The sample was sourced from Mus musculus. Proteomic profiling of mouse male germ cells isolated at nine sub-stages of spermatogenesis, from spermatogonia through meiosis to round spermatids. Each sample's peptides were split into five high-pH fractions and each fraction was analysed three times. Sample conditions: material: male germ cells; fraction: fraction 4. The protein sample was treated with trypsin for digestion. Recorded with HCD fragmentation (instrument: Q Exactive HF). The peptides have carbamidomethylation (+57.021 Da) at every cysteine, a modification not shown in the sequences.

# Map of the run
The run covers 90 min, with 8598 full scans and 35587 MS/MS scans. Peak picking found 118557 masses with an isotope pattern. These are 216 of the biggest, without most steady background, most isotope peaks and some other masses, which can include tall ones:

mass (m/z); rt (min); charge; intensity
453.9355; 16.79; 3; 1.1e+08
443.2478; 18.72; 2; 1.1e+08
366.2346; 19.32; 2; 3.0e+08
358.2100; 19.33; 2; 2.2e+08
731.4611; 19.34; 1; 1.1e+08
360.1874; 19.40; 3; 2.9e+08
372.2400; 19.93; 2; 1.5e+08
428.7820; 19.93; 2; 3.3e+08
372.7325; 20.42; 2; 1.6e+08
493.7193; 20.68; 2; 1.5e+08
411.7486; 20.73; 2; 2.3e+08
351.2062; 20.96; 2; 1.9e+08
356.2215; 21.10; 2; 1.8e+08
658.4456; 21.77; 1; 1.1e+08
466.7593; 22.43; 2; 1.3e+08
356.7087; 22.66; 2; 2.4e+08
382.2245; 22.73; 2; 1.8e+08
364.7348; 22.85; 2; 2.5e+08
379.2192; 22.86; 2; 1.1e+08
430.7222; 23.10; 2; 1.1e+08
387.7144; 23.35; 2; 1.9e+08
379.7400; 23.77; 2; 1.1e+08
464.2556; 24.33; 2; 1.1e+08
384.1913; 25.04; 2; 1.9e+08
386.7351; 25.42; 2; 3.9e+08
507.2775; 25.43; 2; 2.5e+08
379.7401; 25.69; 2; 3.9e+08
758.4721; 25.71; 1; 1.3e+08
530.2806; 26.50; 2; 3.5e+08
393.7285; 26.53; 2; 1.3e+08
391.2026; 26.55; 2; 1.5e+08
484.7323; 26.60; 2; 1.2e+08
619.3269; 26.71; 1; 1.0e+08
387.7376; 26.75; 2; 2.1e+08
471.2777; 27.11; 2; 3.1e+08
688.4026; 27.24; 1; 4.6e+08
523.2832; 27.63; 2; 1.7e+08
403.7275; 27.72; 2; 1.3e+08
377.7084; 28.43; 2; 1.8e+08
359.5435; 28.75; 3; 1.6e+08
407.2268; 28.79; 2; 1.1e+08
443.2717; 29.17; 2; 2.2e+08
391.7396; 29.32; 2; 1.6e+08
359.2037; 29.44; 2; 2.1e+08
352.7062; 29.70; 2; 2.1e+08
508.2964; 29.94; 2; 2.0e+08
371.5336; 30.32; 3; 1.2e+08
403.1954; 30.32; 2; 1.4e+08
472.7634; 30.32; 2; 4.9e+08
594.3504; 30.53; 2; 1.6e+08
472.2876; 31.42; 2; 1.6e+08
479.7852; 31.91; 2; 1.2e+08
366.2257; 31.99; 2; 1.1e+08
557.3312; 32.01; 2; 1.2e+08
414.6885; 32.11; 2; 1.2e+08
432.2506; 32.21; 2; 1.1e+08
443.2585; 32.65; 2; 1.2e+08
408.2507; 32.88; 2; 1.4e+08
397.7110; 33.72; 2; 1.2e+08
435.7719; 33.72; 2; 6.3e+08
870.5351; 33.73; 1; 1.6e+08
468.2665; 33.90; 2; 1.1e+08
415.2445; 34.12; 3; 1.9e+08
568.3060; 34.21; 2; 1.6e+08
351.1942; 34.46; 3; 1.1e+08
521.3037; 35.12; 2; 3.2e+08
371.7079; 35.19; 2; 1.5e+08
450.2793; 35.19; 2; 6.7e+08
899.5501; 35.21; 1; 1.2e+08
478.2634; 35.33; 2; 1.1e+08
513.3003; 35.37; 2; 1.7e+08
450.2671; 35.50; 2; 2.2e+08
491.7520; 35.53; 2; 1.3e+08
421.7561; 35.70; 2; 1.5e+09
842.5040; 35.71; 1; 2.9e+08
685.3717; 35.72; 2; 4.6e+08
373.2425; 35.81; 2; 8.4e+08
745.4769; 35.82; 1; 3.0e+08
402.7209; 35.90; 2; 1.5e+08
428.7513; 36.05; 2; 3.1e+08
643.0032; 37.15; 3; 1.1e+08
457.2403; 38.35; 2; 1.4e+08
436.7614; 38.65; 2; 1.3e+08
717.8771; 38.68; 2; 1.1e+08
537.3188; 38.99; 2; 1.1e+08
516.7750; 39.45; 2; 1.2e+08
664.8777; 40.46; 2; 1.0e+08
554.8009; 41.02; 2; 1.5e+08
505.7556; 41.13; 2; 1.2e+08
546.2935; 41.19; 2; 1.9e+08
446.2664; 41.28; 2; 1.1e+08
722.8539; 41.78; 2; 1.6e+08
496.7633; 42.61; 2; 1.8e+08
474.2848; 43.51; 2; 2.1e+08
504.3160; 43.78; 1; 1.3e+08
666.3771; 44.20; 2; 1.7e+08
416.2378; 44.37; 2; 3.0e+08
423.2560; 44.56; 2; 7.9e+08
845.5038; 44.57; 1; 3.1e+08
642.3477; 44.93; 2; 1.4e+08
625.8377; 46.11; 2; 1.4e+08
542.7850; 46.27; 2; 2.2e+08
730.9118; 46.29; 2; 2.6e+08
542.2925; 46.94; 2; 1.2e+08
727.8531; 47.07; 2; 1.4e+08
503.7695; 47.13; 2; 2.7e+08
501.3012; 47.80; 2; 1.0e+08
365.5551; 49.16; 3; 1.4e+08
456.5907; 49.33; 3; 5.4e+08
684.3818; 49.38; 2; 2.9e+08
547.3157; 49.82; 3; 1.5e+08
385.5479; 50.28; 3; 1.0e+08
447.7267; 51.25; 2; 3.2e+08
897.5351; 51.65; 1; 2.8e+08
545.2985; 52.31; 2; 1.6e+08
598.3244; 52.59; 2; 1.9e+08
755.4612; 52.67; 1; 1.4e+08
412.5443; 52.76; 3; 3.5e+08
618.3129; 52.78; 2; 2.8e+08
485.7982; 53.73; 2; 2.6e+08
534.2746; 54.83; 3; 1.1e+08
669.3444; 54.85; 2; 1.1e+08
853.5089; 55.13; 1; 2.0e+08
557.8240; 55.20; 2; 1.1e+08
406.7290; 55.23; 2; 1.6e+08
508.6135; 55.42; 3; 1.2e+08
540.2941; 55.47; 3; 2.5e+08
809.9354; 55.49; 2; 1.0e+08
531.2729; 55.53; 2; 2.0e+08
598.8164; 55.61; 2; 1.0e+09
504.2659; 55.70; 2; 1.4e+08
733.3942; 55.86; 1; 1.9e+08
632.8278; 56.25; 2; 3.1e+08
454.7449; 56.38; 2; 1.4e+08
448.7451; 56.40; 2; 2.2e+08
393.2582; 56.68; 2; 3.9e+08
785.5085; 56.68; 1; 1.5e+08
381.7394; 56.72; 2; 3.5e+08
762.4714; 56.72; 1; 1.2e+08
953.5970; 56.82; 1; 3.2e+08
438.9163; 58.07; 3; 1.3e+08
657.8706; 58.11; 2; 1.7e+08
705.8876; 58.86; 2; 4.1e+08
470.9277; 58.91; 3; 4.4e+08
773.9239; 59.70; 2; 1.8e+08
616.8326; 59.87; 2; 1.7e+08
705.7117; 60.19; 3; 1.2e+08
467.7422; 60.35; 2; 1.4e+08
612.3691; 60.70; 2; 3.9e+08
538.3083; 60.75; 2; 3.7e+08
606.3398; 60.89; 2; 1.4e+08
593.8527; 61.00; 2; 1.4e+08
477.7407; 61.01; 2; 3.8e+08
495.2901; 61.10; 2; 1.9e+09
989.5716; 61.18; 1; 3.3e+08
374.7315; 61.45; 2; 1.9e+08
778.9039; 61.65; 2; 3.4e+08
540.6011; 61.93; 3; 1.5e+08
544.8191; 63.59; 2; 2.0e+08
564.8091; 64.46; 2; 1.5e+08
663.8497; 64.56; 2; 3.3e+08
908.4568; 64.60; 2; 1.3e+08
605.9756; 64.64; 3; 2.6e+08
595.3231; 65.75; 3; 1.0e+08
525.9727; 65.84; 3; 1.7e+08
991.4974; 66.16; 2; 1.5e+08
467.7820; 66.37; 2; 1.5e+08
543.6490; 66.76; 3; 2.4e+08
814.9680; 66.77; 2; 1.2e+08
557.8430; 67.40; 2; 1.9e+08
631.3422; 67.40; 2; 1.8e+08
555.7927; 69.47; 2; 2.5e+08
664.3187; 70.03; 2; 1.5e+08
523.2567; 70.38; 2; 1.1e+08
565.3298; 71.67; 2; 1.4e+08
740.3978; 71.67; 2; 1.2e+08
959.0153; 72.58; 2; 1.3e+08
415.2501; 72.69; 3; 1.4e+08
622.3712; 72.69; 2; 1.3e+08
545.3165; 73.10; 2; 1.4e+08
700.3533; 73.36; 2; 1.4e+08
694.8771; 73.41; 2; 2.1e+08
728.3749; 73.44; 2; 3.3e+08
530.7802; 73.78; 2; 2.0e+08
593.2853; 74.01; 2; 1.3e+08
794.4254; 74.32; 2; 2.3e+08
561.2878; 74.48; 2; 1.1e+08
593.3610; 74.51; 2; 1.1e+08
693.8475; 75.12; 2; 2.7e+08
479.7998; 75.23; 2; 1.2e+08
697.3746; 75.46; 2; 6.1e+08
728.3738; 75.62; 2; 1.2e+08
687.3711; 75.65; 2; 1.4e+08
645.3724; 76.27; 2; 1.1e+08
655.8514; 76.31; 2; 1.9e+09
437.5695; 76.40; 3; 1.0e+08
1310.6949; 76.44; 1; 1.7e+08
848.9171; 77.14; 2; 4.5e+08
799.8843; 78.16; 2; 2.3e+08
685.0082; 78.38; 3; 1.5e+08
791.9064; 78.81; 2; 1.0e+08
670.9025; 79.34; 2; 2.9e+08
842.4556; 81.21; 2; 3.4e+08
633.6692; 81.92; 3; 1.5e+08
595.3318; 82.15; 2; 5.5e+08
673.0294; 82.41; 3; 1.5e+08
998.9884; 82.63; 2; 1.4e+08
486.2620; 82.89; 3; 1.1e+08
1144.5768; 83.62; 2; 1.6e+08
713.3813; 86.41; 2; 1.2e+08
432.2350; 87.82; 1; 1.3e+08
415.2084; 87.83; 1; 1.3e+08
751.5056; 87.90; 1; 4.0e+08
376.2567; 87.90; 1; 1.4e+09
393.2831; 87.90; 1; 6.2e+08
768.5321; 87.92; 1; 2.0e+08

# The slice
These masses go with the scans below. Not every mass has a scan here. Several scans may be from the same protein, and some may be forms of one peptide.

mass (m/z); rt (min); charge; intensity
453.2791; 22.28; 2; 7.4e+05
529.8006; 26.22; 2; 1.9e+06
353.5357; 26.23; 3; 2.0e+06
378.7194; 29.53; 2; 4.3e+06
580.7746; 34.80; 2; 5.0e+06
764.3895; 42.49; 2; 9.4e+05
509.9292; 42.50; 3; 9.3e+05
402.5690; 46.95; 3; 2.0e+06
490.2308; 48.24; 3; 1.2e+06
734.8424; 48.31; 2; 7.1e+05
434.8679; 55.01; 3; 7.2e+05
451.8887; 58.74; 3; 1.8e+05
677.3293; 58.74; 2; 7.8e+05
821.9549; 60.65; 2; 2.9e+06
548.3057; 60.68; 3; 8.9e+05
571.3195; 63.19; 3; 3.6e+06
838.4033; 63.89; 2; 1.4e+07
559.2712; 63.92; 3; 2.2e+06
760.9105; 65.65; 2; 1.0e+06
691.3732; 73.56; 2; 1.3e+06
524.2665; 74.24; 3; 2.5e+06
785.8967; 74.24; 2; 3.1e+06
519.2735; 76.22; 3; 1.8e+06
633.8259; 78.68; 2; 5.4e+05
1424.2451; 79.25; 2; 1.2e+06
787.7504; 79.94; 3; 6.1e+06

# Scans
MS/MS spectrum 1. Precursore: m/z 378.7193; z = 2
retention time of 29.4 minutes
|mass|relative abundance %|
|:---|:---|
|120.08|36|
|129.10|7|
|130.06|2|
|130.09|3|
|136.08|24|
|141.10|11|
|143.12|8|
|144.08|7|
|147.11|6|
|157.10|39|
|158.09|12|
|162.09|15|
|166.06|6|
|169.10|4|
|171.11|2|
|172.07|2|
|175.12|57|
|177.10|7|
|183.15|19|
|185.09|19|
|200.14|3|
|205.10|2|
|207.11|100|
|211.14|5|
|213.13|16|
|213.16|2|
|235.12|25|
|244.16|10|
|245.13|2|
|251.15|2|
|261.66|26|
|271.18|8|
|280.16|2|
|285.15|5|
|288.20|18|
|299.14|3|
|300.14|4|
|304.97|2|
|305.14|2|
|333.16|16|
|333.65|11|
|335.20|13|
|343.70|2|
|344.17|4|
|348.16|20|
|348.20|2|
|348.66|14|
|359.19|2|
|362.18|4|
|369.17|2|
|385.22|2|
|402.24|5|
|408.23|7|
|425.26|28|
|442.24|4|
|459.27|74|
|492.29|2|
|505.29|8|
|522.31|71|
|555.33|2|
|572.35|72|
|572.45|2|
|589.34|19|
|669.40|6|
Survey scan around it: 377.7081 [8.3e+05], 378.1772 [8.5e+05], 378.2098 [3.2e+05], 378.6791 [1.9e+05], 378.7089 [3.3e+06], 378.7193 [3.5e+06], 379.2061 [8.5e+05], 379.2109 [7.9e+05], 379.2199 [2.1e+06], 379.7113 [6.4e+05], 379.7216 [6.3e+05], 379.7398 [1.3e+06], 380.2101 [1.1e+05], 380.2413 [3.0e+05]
Ion assignments: 175.12 y1 | 288.20 y2 | 402.24 y3 | 459.27 y4 | 572.35 y5 | 669.40 y6 | 335.20 y6^2 | 185.09 b2 | 158.09 y1-NH3 | 271.18 y2-NH3 | 385.22 y3-NH3 | 442.24 y4-NH3 | 555.33 y5-NH3 | 280.16 b3-H2O | 157.10 a2 | 285.15 LGN internal
Peptide call: SPLGNIR (near certain, 99%)

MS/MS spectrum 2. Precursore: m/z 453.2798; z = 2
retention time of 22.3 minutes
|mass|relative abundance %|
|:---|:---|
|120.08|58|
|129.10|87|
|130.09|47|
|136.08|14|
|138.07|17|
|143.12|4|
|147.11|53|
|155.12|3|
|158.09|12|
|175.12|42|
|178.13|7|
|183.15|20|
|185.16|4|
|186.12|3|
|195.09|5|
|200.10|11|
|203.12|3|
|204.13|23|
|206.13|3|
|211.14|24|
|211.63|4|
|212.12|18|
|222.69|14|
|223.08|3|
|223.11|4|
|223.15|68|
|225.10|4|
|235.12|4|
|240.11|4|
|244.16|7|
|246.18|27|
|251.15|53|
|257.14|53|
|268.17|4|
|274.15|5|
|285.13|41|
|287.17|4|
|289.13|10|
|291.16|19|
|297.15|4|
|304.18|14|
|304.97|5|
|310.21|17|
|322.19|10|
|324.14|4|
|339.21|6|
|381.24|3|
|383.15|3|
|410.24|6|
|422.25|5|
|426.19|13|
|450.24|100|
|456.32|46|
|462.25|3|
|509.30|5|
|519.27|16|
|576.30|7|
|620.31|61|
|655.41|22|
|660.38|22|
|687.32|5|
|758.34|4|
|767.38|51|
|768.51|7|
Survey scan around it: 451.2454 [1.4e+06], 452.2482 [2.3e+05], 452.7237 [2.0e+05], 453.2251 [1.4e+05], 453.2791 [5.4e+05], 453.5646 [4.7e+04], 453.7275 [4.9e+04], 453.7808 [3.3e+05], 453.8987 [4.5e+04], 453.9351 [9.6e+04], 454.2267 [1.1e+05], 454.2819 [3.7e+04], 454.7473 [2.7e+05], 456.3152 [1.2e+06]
Ion assignments: 147.11 y1 | 246.18 y2 | 456.32 y4 | 655.41 y6 | 251.15 b2 | 322.19 b3 | 450.24 b4 | 274.15 b5^2 | 660.38 b6 | 129.10 y1-H2O | 130.09 y1-NH3 | 304.18 b3-H2O | 223.15 a2 | 422.25 a4 | 297.15 AQP internal | 310.21 PLV internal | 410.24 LAQP internal
Peptide call: HLAQPLVK (near certain, 99%)

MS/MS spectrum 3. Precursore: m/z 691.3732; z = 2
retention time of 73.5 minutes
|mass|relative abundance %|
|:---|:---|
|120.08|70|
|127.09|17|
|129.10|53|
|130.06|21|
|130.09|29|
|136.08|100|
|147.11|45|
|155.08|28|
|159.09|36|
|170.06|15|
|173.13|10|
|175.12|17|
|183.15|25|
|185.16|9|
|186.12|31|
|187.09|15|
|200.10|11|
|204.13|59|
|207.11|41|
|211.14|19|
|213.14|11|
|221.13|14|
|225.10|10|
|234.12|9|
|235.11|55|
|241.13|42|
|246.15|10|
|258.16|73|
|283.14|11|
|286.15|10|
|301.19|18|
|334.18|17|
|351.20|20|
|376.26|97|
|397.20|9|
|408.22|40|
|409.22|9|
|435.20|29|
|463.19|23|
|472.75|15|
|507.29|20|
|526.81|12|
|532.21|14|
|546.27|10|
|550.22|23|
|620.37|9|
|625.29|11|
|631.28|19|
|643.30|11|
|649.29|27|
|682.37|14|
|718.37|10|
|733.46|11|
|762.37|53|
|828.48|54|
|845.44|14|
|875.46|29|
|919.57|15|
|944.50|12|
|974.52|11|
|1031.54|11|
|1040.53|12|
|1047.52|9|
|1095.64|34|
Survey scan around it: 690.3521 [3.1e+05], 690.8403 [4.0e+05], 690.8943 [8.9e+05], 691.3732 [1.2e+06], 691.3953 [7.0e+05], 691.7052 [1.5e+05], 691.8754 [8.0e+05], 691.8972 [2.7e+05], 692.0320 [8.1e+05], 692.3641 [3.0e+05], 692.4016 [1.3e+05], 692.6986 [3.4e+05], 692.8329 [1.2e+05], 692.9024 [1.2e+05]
Ion assignments: 147.11 y1 | 204.13 y2 | 351.20 y3 | 408.22 y4 | 507.29 y5 | 620.37 y6 | 733.46 y7 | 919.57 y9 | 463.19 b4 | 550.22 b5 | 649.29 b6 | 762.37 b7 | 875.46 b8 | 974.52 b9 | 1031.54 b10 | 129.10 y1-H2O | 130.09 y1-NH3 | 186.12 y2-H2O | 334.18 y3-NH3 | 532.21 b5-H2O | 631.28 b6-H2O | 435.20 a4 | 682.37 prec-H2O^2 | 120.08 imm F
Peptide call: (-17.03)-QVDHSVLLVGFGK (near certain, 99%)

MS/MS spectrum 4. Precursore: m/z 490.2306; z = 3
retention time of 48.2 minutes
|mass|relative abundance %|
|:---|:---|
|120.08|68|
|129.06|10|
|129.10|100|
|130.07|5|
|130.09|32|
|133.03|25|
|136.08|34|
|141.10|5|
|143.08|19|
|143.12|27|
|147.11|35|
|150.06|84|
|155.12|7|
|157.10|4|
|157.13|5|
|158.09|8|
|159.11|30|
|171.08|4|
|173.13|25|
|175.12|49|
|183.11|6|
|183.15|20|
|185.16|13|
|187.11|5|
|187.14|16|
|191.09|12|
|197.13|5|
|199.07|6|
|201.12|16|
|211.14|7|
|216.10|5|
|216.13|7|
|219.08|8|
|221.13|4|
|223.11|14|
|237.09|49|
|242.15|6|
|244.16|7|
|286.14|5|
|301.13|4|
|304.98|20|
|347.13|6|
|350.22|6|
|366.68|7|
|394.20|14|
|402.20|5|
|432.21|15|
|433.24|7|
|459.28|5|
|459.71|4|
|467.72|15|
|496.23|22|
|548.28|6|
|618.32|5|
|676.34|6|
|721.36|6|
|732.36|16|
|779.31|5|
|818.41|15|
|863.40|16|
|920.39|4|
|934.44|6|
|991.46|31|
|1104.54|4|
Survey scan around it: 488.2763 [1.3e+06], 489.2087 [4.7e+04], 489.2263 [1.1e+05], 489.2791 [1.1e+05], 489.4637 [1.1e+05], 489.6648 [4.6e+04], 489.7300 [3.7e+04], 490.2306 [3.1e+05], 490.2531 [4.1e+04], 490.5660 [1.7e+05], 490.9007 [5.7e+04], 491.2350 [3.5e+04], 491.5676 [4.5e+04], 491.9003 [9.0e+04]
Ion assignments: 150.06 y1 | 237.09 y2 | 350.22 b3 | 618.32 b5 | 732.36 b7 | 366.68 b7^2 | 863.40 b8 | 432.21 b8^2 | 934.44 b9 | 467.72 b9^2 | 991.46 b10 | 496.23 b10^2 | 1104.54 b11 | 219.08 y2-H2O | 347.13 y3-H2O | 185.16 a2 | 242.15 AGL internal
Peptide call: VLHHMGGMAGLQSM (near certain, 99%)

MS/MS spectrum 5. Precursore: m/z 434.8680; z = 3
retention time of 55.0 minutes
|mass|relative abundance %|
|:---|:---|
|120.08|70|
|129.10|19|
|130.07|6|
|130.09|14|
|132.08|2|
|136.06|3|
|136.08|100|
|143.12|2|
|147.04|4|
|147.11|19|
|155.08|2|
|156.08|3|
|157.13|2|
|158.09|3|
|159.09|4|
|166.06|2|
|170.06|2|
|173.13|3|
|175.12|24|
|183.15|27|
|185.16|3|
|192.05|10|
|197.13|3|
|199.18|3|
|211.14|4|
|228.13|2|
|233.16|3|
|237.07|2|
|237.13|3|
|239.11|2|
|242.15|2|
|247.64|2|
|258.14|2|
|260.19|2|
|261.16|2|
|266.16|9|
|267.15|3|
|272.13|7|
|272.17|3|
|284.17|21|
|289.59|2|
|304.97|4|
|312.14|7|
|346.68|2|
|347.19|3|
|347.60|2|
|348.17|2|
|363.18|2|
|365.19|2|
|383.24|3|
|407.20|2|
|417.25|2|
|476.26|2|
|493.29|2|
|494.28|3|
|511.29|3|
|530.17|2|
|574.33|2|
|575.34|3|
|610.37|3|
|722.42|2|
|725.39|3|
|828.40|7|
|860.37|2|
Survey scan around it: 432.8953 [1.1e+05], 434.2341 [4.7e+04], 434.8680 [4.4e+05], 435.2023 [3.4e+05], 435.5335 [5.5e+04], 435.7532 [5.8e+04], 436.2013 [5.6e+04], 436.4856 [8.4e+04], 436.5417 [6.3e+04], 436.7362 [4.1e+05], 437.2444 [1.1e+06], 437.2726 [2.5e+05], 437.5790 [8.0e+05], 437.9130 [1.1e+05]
Ion assignments: no ion series assigned
Peptide call: not identified

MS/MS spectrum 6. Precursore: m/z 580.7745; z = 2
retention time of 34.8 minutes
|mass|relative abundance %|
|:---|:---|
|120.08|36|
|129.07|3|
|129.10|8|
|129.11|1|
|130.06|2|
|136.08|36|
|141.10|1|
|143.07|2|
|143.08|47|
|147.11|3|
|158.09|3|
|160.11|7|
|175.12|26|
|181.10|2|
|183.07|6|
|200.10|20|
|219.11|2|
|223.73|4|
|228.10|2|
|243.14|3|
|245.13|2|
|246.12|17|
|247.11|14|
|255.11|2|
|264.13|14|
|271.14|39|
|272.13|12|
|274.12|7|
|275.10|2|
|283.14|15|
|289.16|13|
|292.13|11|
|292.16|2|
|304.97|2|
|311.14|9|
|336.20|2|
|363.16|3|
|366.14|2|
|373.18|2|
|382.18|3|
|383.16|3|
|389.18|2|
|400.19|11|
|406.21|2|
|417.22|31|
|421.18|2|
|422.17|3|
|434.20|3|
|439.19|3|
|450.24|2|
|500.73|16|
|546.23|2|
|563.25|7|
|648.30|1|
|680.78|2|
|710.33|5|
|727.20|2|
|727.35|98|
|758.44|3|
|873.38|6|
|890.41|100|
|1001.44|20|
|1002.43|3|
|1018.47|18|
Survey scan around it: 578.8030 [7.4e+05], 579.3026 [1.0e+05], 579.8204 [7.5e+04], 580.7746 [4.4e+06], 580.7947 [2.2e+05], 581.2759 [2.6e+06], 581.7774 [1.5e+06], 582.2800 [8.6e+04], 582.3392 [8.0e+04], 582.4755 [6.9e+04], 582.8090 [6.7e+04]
Ion assignments: 175.12 y1 | 289.16 y2 | 417.22 y3 | 727.35 y5 | 890.41 y6 | 1018.47 y7 | 143.08 b2 | 271.14 b3 | 434.20 b4 | 158.09 y1-NH3 | 272.13 y2-NH3 | 400.19 y3-NH3 | 710.33 y5-NH3 | 873.38 y6-NH3 | 1001.44 y7-NH3 | 563.25 b5-H2O | 243.14 a3 | 406.21 a4 | 200.10 AQ internal | 264.13 QY-CO internal | 283.14 YF-CO internal | 292.13 QY internal | 311.14 YF internal | 439.19 QYF internal | 120.08 imm F | 129.11 imm R | 136.08 imm Y
Peptide call: AAQYFYQNR (near certain, 99%)

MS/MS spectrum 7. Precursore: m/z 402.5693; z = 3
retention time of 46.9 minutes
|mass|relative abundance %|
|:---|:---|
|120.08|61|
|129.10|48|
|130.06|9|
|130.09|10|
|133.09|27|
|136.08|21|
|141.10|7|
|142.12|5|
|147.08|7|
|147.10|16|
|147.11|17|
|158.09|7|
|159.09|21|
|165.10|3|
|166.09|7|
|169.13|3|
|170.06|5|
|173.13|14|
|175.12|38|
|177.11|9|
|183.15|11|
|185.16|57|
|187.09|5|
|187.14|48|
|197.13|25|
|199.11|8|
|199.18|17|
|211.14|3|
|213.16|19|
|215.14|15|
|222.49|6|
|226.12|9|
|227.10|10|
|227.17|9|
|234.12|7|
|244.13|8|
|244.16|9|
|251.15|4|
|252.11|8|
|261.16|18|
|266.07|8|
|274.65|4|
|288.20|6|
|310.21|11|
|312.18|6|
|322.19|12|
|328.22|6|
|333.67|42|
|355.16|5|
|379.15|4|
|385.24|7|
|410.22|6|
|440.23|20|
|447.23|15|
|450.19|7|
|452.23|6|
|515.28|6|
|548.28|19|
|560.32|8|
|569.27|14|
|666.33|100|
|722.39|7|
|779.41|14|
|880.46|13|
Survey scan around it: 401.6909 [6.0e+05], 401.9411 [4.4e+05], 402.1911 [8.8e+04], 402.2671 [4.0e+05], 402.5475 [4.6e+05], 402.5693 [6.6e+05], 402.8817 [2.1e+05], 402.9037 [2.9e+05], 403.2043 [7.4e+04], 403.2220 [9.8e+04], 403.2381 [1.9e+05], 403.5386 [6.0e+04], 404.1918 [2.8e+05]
Ion assignments: 175.12 y1 | 312.18 y2 | 440.23 y3 | 569.27 y4 | 666.33 y5 | 333.67 y5^2 | 779.41 y6 | 880.46 y7 | 213.16 b2 | 158.09 y1-NH3 | 185.16 a2 | 310.21 LLT-H2O internal | 328.22 LLT internal | 355.16 PEQ internal
Peptide call: VLLTLPEQHR (near certain, 99%)

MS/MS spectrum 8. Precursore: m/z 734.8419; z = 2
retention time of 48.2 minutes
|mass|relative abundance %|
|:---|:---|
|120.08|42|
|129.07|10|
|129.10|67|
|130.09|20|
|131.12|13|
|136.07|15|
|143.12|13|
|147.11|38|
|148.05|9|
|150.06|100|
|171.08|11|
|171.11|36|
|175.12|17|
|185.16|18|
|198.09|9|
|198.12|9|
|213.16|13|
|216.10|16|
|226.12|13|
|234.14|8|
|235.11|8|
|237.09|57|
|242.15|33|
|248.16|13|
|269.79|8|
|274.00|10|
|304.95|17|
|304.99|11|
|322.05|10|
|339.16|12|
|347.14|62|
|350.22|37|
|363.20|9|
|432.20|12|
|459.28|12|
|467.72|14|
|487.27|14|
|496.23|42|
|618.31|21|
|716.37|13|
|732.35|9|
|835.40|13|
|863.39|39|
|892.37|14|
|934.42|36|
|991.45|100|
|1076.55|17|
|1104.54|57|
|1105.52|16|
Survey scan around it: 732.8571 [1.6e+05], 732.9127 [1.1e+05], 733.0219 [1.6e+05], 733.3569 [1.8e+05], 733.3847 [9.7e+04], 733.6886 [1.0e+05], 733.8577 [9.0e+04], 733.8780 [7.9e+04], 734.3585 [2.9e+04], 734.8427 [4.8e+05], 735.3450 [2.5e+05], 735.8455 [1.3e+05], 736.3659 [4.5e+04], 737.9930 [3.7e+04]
Same neutral mass as scan 4, at another charge and at about the same time. The peaks in common include that scan's b8^2, b9, b9^2, b10, b10^2, b11, y1 and y2.
Ion assignments: 150.06 y1 | 237.09 y2 | 213.16 b2 | 350.22 b3 | 487.27 b4 | 618.31 b5 | 732.35 b7 | 863.39 b8 | 432.20 b8^2 | 934.42 b9 | 467.72 b9^2 | 991.45 b10 | 496.23 b10^2 | 1104.54 b11 | 347.14 y3-H2O | 185.16 a2 | 459.28 a4 | 835.40 a8 | 1076.55 a11 | 129.07 AG internal | 143.12 GL-CO internal | 171.11 GL internal | 198.09 QS-H2O internal | 216.10 QS internal | 242.15 LQ internal
Peptide call: VLHHMGGMAGLQSM (near certain, 99%)

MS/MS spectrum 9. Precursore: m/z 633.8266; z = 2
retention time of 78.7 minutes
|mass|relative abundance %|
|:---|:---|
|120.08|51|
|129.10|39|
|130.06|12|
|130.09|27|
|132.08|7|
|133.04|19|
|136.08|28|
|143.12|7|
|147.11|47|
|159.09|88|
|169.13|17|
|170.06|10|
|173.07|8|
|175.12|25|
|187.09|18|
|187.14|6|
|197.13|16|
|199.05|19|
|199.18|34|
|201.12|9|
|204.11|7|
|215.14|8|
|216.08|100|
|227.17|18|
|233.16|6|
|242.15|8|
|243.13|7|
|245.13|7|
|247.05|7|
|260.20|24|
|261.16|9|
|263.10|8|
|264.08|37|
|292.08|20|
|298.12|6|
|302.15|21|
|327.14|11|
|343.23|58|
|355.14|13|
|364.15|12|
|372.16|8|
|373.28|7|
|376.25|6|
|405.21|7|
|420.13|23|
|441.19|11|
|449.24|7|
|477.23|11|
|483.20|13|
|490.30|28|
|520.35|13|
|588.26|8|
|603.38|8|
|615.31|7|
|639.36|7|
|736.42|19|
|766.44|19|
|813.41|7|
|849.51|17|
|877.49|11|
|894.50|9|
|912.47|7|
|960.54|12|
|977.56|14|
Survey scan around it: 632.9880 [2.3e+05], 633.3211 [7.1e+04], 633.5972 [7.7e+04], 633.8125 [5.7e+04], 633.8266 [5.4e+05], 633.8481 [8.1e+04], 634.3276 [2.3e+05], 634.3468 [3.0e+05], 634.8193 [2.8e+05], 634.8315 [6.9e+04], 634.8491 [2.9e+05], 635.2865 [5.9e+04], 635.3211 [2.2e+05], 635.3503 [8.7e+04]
Ion assignments: 147.11 y1 | 343.23 y3 | 490.30 y4 | 603.38 y5 | 766.44 y6 | 894.50 y7 | 129.10 y1-H2O | 130.09 y1-NH3 | 877.49 y7-NH3 | 355.14 b3-H2O | 483.20 b4-H2O | 372.16 GWQ internal | 405.21 QYL internal | 120.08 imm F | 136.08 imm Y | 159.09 imm W
Peptide call: EGWQYLFPVK (near certain, 99%)

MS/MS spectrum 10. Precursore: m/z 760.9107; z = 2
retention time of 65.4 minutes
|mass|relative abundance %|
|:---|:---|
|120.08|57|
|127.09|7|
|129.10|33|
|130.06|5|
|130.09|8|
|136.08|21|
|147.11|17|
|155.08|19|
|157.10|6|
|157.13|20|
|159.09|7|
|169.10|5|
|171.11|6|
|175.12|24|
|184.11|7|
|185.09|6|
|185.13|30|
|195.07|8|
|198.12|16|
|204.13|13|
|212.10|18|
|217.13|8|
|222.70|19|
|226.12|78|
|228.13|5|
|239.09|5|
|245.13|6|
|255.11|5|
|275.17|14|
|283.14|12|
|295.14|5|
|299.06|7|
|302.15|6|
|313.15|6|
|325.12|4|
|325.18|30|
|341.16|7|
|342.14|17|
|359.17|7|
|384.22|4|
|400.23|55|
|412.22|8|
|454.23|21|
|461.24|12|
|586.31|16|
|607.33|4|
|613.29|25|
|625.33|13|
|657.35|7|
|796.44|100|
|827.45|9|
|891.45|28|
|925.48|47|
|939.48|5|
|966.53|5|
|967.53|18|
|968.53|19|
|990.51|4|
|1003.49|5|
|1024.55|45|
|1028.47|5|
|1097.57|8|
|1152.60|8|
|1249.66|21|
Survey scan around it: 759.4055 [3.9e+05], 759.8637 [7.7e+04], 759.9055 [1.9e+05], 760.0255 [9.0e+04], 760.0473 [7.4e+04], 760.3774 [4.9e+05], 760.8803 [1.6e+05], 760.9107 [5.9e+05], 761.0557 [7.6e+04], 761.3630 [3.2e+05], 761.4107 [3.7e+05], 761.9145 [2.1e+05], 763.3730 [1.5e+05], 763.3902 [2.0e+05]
Ion assignments: 175.12 y1 | 400.23 y3 | 586.31 y4 | 796.44 y6 | 925.48 y7 | 1024.55 y8 | 1152.60 y9 | 1249.66 y10 | 625.33 y10^2 | 185.13 b2 | 157.13 a2 | 295.14 SPQ-H2O internal | 313.15 SPQ internal | 325.18 PQV internal | 412.22 SPQV internal | 454.23 PQVE internal | 159.09 imm W
Peptide call: ALSPQVEPLWPQR (near certain, 99%)
Likely also present: NPFGNVGLLM(+15.99)GEAGK (2+, m/z 760.38): 147.11 y1 | 204.13 y2 | 212.10 b2 | 275.17 y3 | 359.17 b3 | 461.24 y5 | 891.45 y9

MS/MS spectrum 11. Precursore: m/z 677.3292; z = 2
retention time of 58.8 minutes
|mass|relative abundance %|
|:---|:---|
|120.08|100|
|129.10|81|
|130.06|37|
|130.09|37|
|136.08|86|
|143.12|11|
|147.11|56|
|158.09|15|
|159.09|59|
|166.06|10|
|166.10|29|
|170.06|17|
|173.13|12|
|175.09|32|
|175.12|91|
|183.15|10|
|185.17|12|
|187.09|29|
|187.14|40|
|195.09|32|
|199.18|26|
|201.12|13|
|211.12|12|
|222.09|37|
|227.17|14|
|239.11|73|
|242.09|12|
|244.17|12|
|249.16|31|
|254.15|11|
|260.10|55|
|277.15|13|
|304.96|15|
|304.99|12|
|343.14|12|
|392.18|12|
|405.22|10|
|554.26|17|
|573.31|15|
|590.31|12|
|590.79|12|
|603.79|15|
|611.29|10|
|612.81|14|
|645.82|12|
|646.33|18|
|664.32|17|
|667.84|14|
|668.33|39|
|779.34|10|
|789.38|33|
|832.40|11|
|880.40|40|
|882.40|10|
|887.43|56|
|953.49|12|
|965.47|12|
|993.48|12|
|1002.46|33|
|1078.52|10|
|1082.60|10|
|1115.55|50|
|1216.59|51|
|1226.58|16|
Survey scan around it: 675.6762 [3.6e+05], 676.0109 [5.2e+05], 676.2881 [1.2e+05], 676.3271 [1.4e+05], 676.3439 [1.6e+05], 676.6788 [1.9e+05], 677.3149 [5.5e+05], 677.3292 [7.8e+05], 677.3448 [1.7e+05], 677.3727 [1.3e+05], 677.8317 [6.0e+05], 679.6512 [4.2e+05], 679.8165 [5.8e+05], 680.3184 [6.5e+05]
Ion assignments: 175.12 y1 | 611.29 y4 | 887.43 y6 | 1002.46 y7 | 1115.55 y8 | 1216.59 y9 | 239.11 b2 | 158.09 y1-NH3 | 211.12 a2 | 668.33 prec-H2O^2 | 392.18 LDY internal | 136.08 imm Y | 159.09 imm W
Peptide call: HTLDYIWYSR (near certain, 99%)

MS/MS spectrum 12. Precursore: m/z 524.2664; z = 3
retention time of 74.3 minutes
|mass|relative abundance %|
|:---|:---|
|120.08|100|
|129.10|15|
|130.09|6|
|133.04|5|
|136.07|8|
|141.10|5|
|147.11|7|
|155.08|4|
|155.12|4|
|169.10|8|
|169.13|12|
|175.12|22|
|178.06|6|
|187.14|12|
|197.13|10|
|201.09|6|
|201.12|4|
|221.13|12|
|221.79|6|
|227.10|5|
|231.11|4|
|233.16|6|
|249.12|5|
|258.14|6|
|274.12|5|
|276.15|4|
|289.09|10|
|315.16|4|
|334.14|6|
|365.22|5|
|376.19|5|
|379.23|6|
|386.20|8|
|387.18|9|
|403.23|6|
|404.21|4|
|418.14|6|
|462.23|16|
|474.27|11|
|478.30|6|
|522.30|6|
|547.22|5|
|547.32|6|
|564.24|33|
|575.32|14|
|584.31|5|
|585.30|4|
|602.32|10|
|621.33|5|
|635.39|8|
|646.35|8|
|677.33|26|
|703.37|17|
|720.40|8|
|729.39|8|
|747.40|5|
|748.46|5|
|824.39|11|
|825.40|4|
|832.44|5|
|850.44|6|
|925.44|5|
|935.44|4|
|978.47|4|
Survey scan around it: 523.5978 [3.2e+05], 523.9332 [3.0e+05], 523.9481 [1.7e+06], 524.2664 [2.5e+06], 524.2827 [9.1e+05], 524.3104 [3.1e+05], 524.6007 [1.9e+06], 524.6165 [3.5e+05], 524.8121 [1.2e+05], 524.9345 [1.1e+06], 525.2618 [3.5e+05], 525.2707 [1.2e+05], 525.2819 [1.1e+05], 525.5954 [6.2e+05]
Ion assignments: 147.11 y1 | 276.15 y2 | 404.21 y3 | 564.24 y4 | 677.33 y5 | 824.39 y6 | 925.44 y7 | 315.16 b3 | 462.23 b4 | 575.32 b5 | 646.35 b6 | 747.40 b7 | 129.10 y1-H2O | 130.09 y1-NH3 | 258.14 y2-H2O | 386.20 y3-H2O | 387.18 y3-NH3 | 547.22 y4-NH3 | 978.47 y8-H2O | 729.39 b7-H2O | 547.32 a5 | 221.13 TF-CO internal | 231.11 TF-H2O internal | 249.12 TF internal | 274.12 LC internal | 289.09 CQ internal | 334.14 ADF internal | 376.19 DFI internal | 418.14 CQE internal | 120.08 imm F | 133.04 imm C(cam)
Peptide call: KADFIATFLCQEK (near certain, 99%)
Likely also present: VPPAINQFTQALDR (3+, m/z 523.95): 175.12 y1 | 197.13 b2 | 365.22 b4 | 403.23 y3 | 474.27 y4 | 478.30 b5 | 602.32 y5 | 703.37 y6 | 720.40 b7 | 850.44 y7

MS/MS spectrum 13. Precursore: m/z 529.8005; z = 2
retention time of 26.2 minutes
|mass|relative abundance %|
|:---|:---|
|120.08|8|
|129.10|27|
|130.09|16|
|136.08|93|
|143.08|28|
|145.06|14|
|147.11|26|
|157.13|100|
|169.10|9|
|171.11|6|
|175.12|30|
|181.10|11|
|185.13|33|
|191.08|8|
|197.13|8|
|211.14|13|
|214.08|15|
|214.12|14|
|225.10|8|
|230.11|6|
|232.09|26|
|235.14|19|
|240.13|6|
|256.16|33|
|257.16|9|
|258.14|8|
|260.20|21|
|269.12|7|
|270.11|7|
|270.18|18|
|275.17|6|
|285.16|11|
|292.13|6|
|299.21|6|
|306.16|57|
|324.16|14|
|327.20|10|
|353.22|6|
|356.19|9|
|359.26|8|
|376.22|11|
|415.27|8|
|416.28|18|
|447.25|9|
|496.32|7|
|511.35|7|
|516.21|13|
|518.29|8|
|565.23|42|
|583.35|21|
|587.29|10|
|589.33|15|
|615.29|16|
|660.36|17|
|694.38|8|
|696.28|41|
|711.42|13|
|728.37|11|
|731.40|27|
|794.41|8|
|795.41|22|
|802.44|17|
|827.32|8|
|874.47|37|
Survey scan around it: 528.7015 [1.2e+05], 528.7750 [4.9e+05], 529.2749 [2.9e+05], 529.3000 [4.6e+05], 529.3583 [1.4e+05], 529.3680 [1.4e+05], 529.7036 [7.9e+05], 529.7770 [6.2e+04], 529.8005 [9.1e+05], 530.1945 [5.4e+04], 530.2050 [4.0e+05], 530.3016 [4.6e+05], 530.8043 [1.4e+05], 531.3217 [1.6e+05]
Ion assignments: 147.11 y1 | 260.20 y2 | 359.26 y3 | 496.32 y4 | 583.35 y5 | 711.42 y6 | 874.47 y7 | 185.13 b2 | 129.10 y1-H2O | 130.09 y1-NH3 | 694.38 y6-NH3 | 157.13 a2 | 324.16 SHV internal | 516.21 YQSH internal | 136.08 imm Y
Peptide call: AIYQSHVLK (near certain, 99%)

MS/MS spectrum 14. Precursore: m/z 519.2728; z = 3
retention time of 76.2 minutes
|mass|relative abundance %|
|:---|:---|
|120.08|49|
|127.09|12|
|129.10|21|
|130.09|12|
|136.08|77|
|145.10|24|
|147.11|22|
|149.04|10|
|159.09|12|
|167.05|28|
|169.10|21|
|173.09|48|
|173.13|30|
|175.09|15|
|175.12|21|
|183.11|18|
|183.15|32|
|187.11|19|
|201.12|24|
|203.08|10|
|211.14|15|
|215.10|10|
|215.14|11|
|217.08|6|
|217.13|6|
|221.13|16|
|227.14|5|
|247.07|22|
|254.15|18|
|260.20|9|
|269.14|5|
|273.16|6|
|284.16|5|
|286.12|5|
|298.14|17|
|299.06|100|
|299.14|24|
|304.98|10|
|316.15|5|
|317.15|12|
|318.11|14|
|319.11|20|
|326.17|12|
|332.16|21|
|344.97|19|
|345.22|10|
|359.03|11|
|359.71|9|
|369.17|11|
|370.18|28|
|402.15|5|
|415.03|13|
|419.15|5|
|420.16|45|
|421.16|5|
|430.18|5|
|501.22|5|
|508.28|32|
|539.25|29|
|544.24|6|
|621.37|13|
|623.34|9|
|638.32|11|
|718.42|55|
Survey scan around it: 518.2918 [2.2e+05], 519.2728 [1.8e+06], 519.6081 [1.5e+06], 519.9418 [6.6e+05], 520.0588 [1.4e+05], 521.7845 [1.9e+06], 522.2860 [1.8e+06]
Ion assignments: 175.12 y1 | 345.22 y3 | 508.28 y4 | 621.37 y5 | 718.42 y6 | 359.71 y6^2 | 544.24 b5-H2O | 136.08 imm Y
Peptide call: ETYPAYLPLYVAR (very likely, 90%)

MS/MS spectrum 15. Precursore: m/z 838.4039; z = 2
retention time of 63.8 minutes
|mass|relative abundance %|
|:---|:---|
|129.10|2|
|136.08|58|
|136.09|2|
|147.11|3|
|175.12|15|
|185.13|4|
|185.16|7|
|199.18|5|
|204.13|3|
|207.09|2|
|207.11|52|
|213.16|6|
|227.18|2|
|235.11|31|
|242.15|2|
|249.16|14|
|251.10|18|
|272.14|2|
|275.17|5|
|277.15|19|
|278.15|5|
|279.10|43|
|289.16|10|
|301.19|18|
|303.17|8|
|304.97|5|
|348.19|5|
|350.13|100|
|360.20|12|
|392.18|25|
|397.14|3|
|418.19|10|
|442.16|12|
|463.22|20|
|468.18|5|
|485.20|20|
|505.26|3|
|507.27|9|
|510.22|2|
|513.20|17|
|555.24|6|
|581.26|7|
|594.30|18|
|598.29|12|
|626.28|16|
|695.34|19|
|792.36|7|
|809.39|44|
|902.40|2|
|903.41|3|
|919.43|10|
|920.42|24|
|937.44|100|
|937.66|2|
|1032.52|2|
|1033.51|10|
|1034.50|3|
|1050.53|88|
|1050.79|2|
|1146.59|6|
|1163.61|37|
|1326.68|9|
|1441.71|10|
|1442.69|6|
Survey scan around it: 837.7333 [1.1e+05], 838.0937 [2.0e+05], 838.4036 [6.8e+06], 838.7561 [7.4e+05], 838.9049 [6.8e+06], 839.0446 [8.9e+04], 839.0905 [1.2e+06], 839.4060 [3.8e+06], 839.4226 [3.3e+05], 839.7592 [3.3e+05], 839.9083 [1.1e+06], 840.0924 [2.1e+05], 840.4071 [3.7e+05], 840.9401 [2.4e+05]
Ion assignments: 175.12 y1 | 289.16 y2 | 360.20 y3 | 507.27 y4 | 594.30 y5 | 695.34 y6 | 809.39 y7 | 937.44 y8 | 1050.53 y9 | 1163.61 y10 | 1326.68 y11 | 1441.71 y12 | 235.11 b2 | 350.13 b3 | 513.20 b4 | 626.28 b5 | 272.14 y2-NH3 | 792.36 y7-NH3 | 919.43 y8-H2O | 920.42 y8-NH3 | 1032.52 y9-H2O | 1033.51 y9-NH3 | 1146.59 y10-NH3 | 207.11 a2 | 485.20 a4 | 199.18 LI-CO internal | 227.18 LI internal | 242.15 IQ internal | 249.16 YL-CO internal | 251.10 YD-CO internal | 277.15 YL internal | 279.10 YD internal | 392.18 DYL internal | 442.16 YDY internal | 505.26 DYLI internal | 555.24 YDYL internal | 136.08 imm Y
Peptide call: AYDYLIQNTSFANR (near certain, 99%)

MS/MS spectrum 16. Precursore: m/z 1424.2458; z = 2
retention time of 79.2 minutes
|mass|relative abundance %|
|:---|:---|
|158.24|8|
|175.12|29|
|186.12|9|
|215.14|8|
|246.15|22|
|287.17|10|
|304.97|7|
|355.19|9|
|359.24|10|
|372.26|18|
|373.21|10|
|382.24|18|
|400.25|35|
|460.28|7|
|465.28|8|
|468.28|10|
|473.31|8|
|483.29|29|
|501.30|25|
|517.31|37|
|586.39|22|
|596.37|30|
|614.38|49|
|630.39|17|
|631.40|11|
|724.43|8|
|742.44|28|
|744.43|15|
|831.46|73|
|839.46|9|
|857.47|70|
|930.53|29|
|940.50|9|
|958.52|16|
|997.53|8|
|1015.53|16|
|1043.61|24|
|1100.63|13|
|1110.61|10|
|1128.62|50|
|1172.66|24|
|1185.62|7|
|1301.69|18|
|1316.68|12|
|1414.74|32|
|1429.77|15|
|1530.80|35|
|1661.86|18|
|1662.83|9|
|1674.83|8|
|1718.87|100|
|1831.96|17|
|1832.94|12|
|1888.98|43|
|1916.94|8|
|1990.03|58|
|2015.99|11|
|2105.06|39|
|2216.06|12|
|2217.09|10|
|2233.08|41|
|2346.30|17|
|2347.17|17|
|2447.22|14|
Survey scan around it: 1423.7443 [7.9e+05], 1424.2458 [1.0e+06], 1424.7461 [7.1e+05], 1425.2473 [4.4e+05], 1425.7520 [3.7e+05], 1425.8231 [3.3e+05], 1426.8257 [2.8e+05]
Ion assignments: 175.12 y1 | 246.15 y2 | 359.24 y3 | 460.28 y4 | 517.31 y5 | 630.39 y6 | 744.43 y7 | 831.46 y8 | 930.53 y9 | 1043.61 y10 | 1172.66 y11 | 1301.69 y12 | 1429.77 y13 | 1530.80 y14 | 1661.86 y15 | 1718.87 y16 | 1831.96 y17 | 1888.98 y18 | 1990.03 y19 | 2105.06 y20 | 2233.08 y21 | 2447.22 y23 | 186.12 b2 | 287.17 b3 | 400.25 b4 | 501.30 b5 | 614.38 b6 | 742.44 b7 | 857.47 b8 | 958.52 b9 | 1015.53 b10 | 1128.62 b11 | 1185.62 b12 | 1316.68 b13 | 1674.83 b16 | 1916.94 b18 | 2217.09 b21 | 2216.06 y21-NH3 | 382.24 b4-H2O | 483.29 b5-H2O | 596.37 b6-H2O | 724.43 b7-H2O | 839.46 b8-H2O | 940.50 b9-H2O | 997.53 b10-H2O | 1110.61 b11-H2O | 372.26 a4 | 473.31 a5 | 586.39 a6 | 1100.63 a11 | 1414.74 prec-H2O^2 | 215.14 TI internal | 373.21 GTIT internal
Peptide call: KGTITIQDTGIGMTQEELVSNLGTIAR selected as M+1 (near certain, 99%)

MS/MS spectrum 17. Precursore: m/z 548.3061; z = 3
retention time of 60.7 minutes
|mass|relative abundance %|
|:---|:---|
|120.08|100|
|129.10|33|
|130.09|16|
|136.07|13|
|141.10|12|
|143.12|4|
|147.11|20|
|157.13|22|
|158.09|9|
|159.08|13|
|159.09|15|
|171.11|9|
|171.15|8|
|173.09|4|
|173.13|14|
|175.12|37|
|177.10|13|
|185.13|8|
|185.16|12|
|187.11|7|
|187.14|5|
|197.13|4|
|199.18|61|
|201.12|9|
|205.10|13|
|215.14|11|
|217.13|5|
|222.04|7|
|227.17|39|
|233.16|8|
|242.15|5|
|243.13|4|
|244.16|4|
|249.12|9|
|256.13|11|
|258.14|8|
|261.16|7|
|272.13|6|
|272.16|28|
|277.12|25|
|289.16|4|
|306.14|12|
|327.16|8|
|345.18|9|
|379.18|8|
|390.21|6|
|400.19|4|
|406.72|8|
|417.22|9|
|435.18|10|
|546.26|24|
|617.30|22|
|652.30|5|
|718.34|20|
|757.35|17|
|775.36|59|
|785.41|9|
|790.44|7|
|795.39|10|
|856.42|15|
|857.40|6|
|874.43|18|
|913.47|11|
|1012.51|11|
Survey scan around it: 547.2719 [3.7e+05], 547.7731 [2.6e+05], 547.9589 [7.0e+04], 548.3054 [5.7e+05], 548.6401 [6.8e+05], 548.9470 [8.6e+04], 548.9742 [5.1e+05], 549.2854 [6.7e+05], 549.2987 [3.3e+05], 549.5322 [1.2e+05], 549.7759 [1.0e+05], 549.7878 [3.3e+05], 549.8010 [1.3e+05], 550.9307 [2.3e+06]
Ion assignments: 175.12 y1 | 289.16 y2 | 417.22 y3 | 546.26 y4 | 617.30 y5 | 718.34 y6 | 775.36 y7 | 874.43 y8 | 227.17 b2 | 158.09 y1-NH3 | 272.13 y2-NH3 | 400.19 y3-NH3 | 757.35 y7-H2O | 379.18 y7-H2O^2 | 856.42 y8-H2O | 857.40 y8-NH3 | 1012.51 y10-H2O | 199.18 a2 | 258.14 SIG internal | 345.18 SSIG internal
Peptide call: LLVSSIGVVGTAEQNR (near certain, 99%)

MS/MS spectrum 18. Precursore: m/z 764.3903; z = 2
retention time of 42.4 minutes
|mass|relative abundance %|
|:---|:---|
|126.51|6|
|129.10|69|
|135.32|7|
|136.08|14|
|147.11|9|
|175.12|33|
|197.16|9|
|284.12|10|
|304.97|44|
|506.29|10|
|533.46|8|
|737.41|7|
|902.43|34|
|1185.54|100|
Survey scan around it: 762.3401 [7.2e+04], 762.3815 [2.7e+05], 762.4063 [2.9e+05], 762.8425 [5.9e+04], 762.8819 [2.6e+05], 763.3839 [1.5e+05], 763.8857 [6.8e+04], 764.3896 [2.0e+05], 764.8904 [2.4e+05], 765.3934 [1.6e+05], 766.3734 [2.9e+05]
Ion assignments: 175.12 y1 | 902.43 y7 | 1185.54 y10 | 284.12 PAD internal | 136.08 imm Y
Peptide call: KTLPADVQSYYSR (very likely, 90%)

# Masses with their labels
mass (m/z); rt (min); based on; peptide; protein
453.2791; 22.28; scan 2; HLAQPLVK; Ddx4
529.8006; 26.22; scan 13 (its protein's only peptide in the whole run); AIYQSHVLK; Nanos3 (rests on one peptide)
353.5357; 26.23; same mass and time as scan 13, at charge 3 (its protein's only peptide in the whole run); AIYQSHVLK; Nanos3 (rests on one peptide)
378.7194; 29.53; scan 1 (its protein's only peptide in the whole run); SPLGNIR; Incenp (rests on one peptide)
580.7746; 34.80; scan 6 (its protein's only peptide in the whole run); AAQYFYQNR; Lrrc42 (rests on one peptide)
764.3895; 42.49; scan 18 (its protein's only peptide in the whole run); KTLPADVQSYYSR; Scaf11 (rests on one peptide)
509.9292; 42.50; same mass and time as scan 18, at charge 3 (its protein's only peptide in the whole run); KTLPADVQSYYSR; Scaf11 (rests on one peptide)
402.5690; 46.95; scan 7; VLLTLPEQHR; Zfyve26
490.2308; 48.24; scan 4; VLHHMGGMAGLQSM; Srp54
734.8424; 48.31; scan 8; VLHHMGGMAGLQSM; Srp54
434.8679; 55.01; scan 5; no label; -
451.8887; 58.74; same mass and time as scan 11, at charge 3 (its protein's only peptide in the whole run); HTLDYIWYSR; Noct (rests on one peptide)
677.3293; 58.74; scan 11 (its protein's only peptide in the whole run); HTLDYIWYSR; Noct (rests on one peptide)
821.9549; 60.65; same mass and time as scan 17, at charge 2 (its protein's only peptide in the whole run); LLVSSIGVVGTAEQNR; Ddt (rests on one peptide)
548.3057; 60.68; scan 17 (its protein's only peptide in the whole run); LLVSSIGVVGTAEQNR; Ddt (rests on one peptide)
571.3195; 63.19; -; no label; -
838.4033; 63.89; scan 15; AYDYLIQNTSFANR; Tpp2
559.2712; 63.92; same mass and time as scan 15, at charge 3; AYDYLIQNTSFANR; Tpp2
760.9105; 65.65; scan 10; ALSPQVEPLWPQR; Homez
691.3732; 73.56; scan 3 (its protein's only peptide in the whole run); (-17.03)-QVDHSVLLVGFGK; Ctsw (rests on one peptide)
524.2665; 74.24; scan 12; KADFIATFLCQEK; Ddx4
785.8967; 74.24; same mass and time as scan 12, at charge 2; KADFIATFLCQEK; Ddx4
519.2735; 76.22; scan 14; ETYPAYLPLYVAR; Tpp2
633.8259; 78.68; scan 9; EGWQYLFPVK; Zfyve26
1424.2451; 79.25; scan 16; KGTITIQDTGIGMTQEELVSNLGTIAR selected as M+1; Trap1
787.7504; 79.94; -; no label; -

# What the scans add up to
- Scans 2 and 12: 2 peptides of ATP-dependent RNA helicase DDX4 (Ddx4, Q61496). These scans cover residues 525-537 and 624-631 of its 702 residues.
- Scans 7 and 9: 2 peptides of Zinc finger FYVE domain-containing protein 26 (Zfyve26, Q5DU37). These scans cover residues 1450-1459 and 1649-1658 of its 2529 residues.
- Scans 14 and 15: 2 peptides of Tripeptidyl-peptidase 2 (Tpp2, Q64514). These scans cover residues 507-520 and 1060-1072 of its 1262 residues.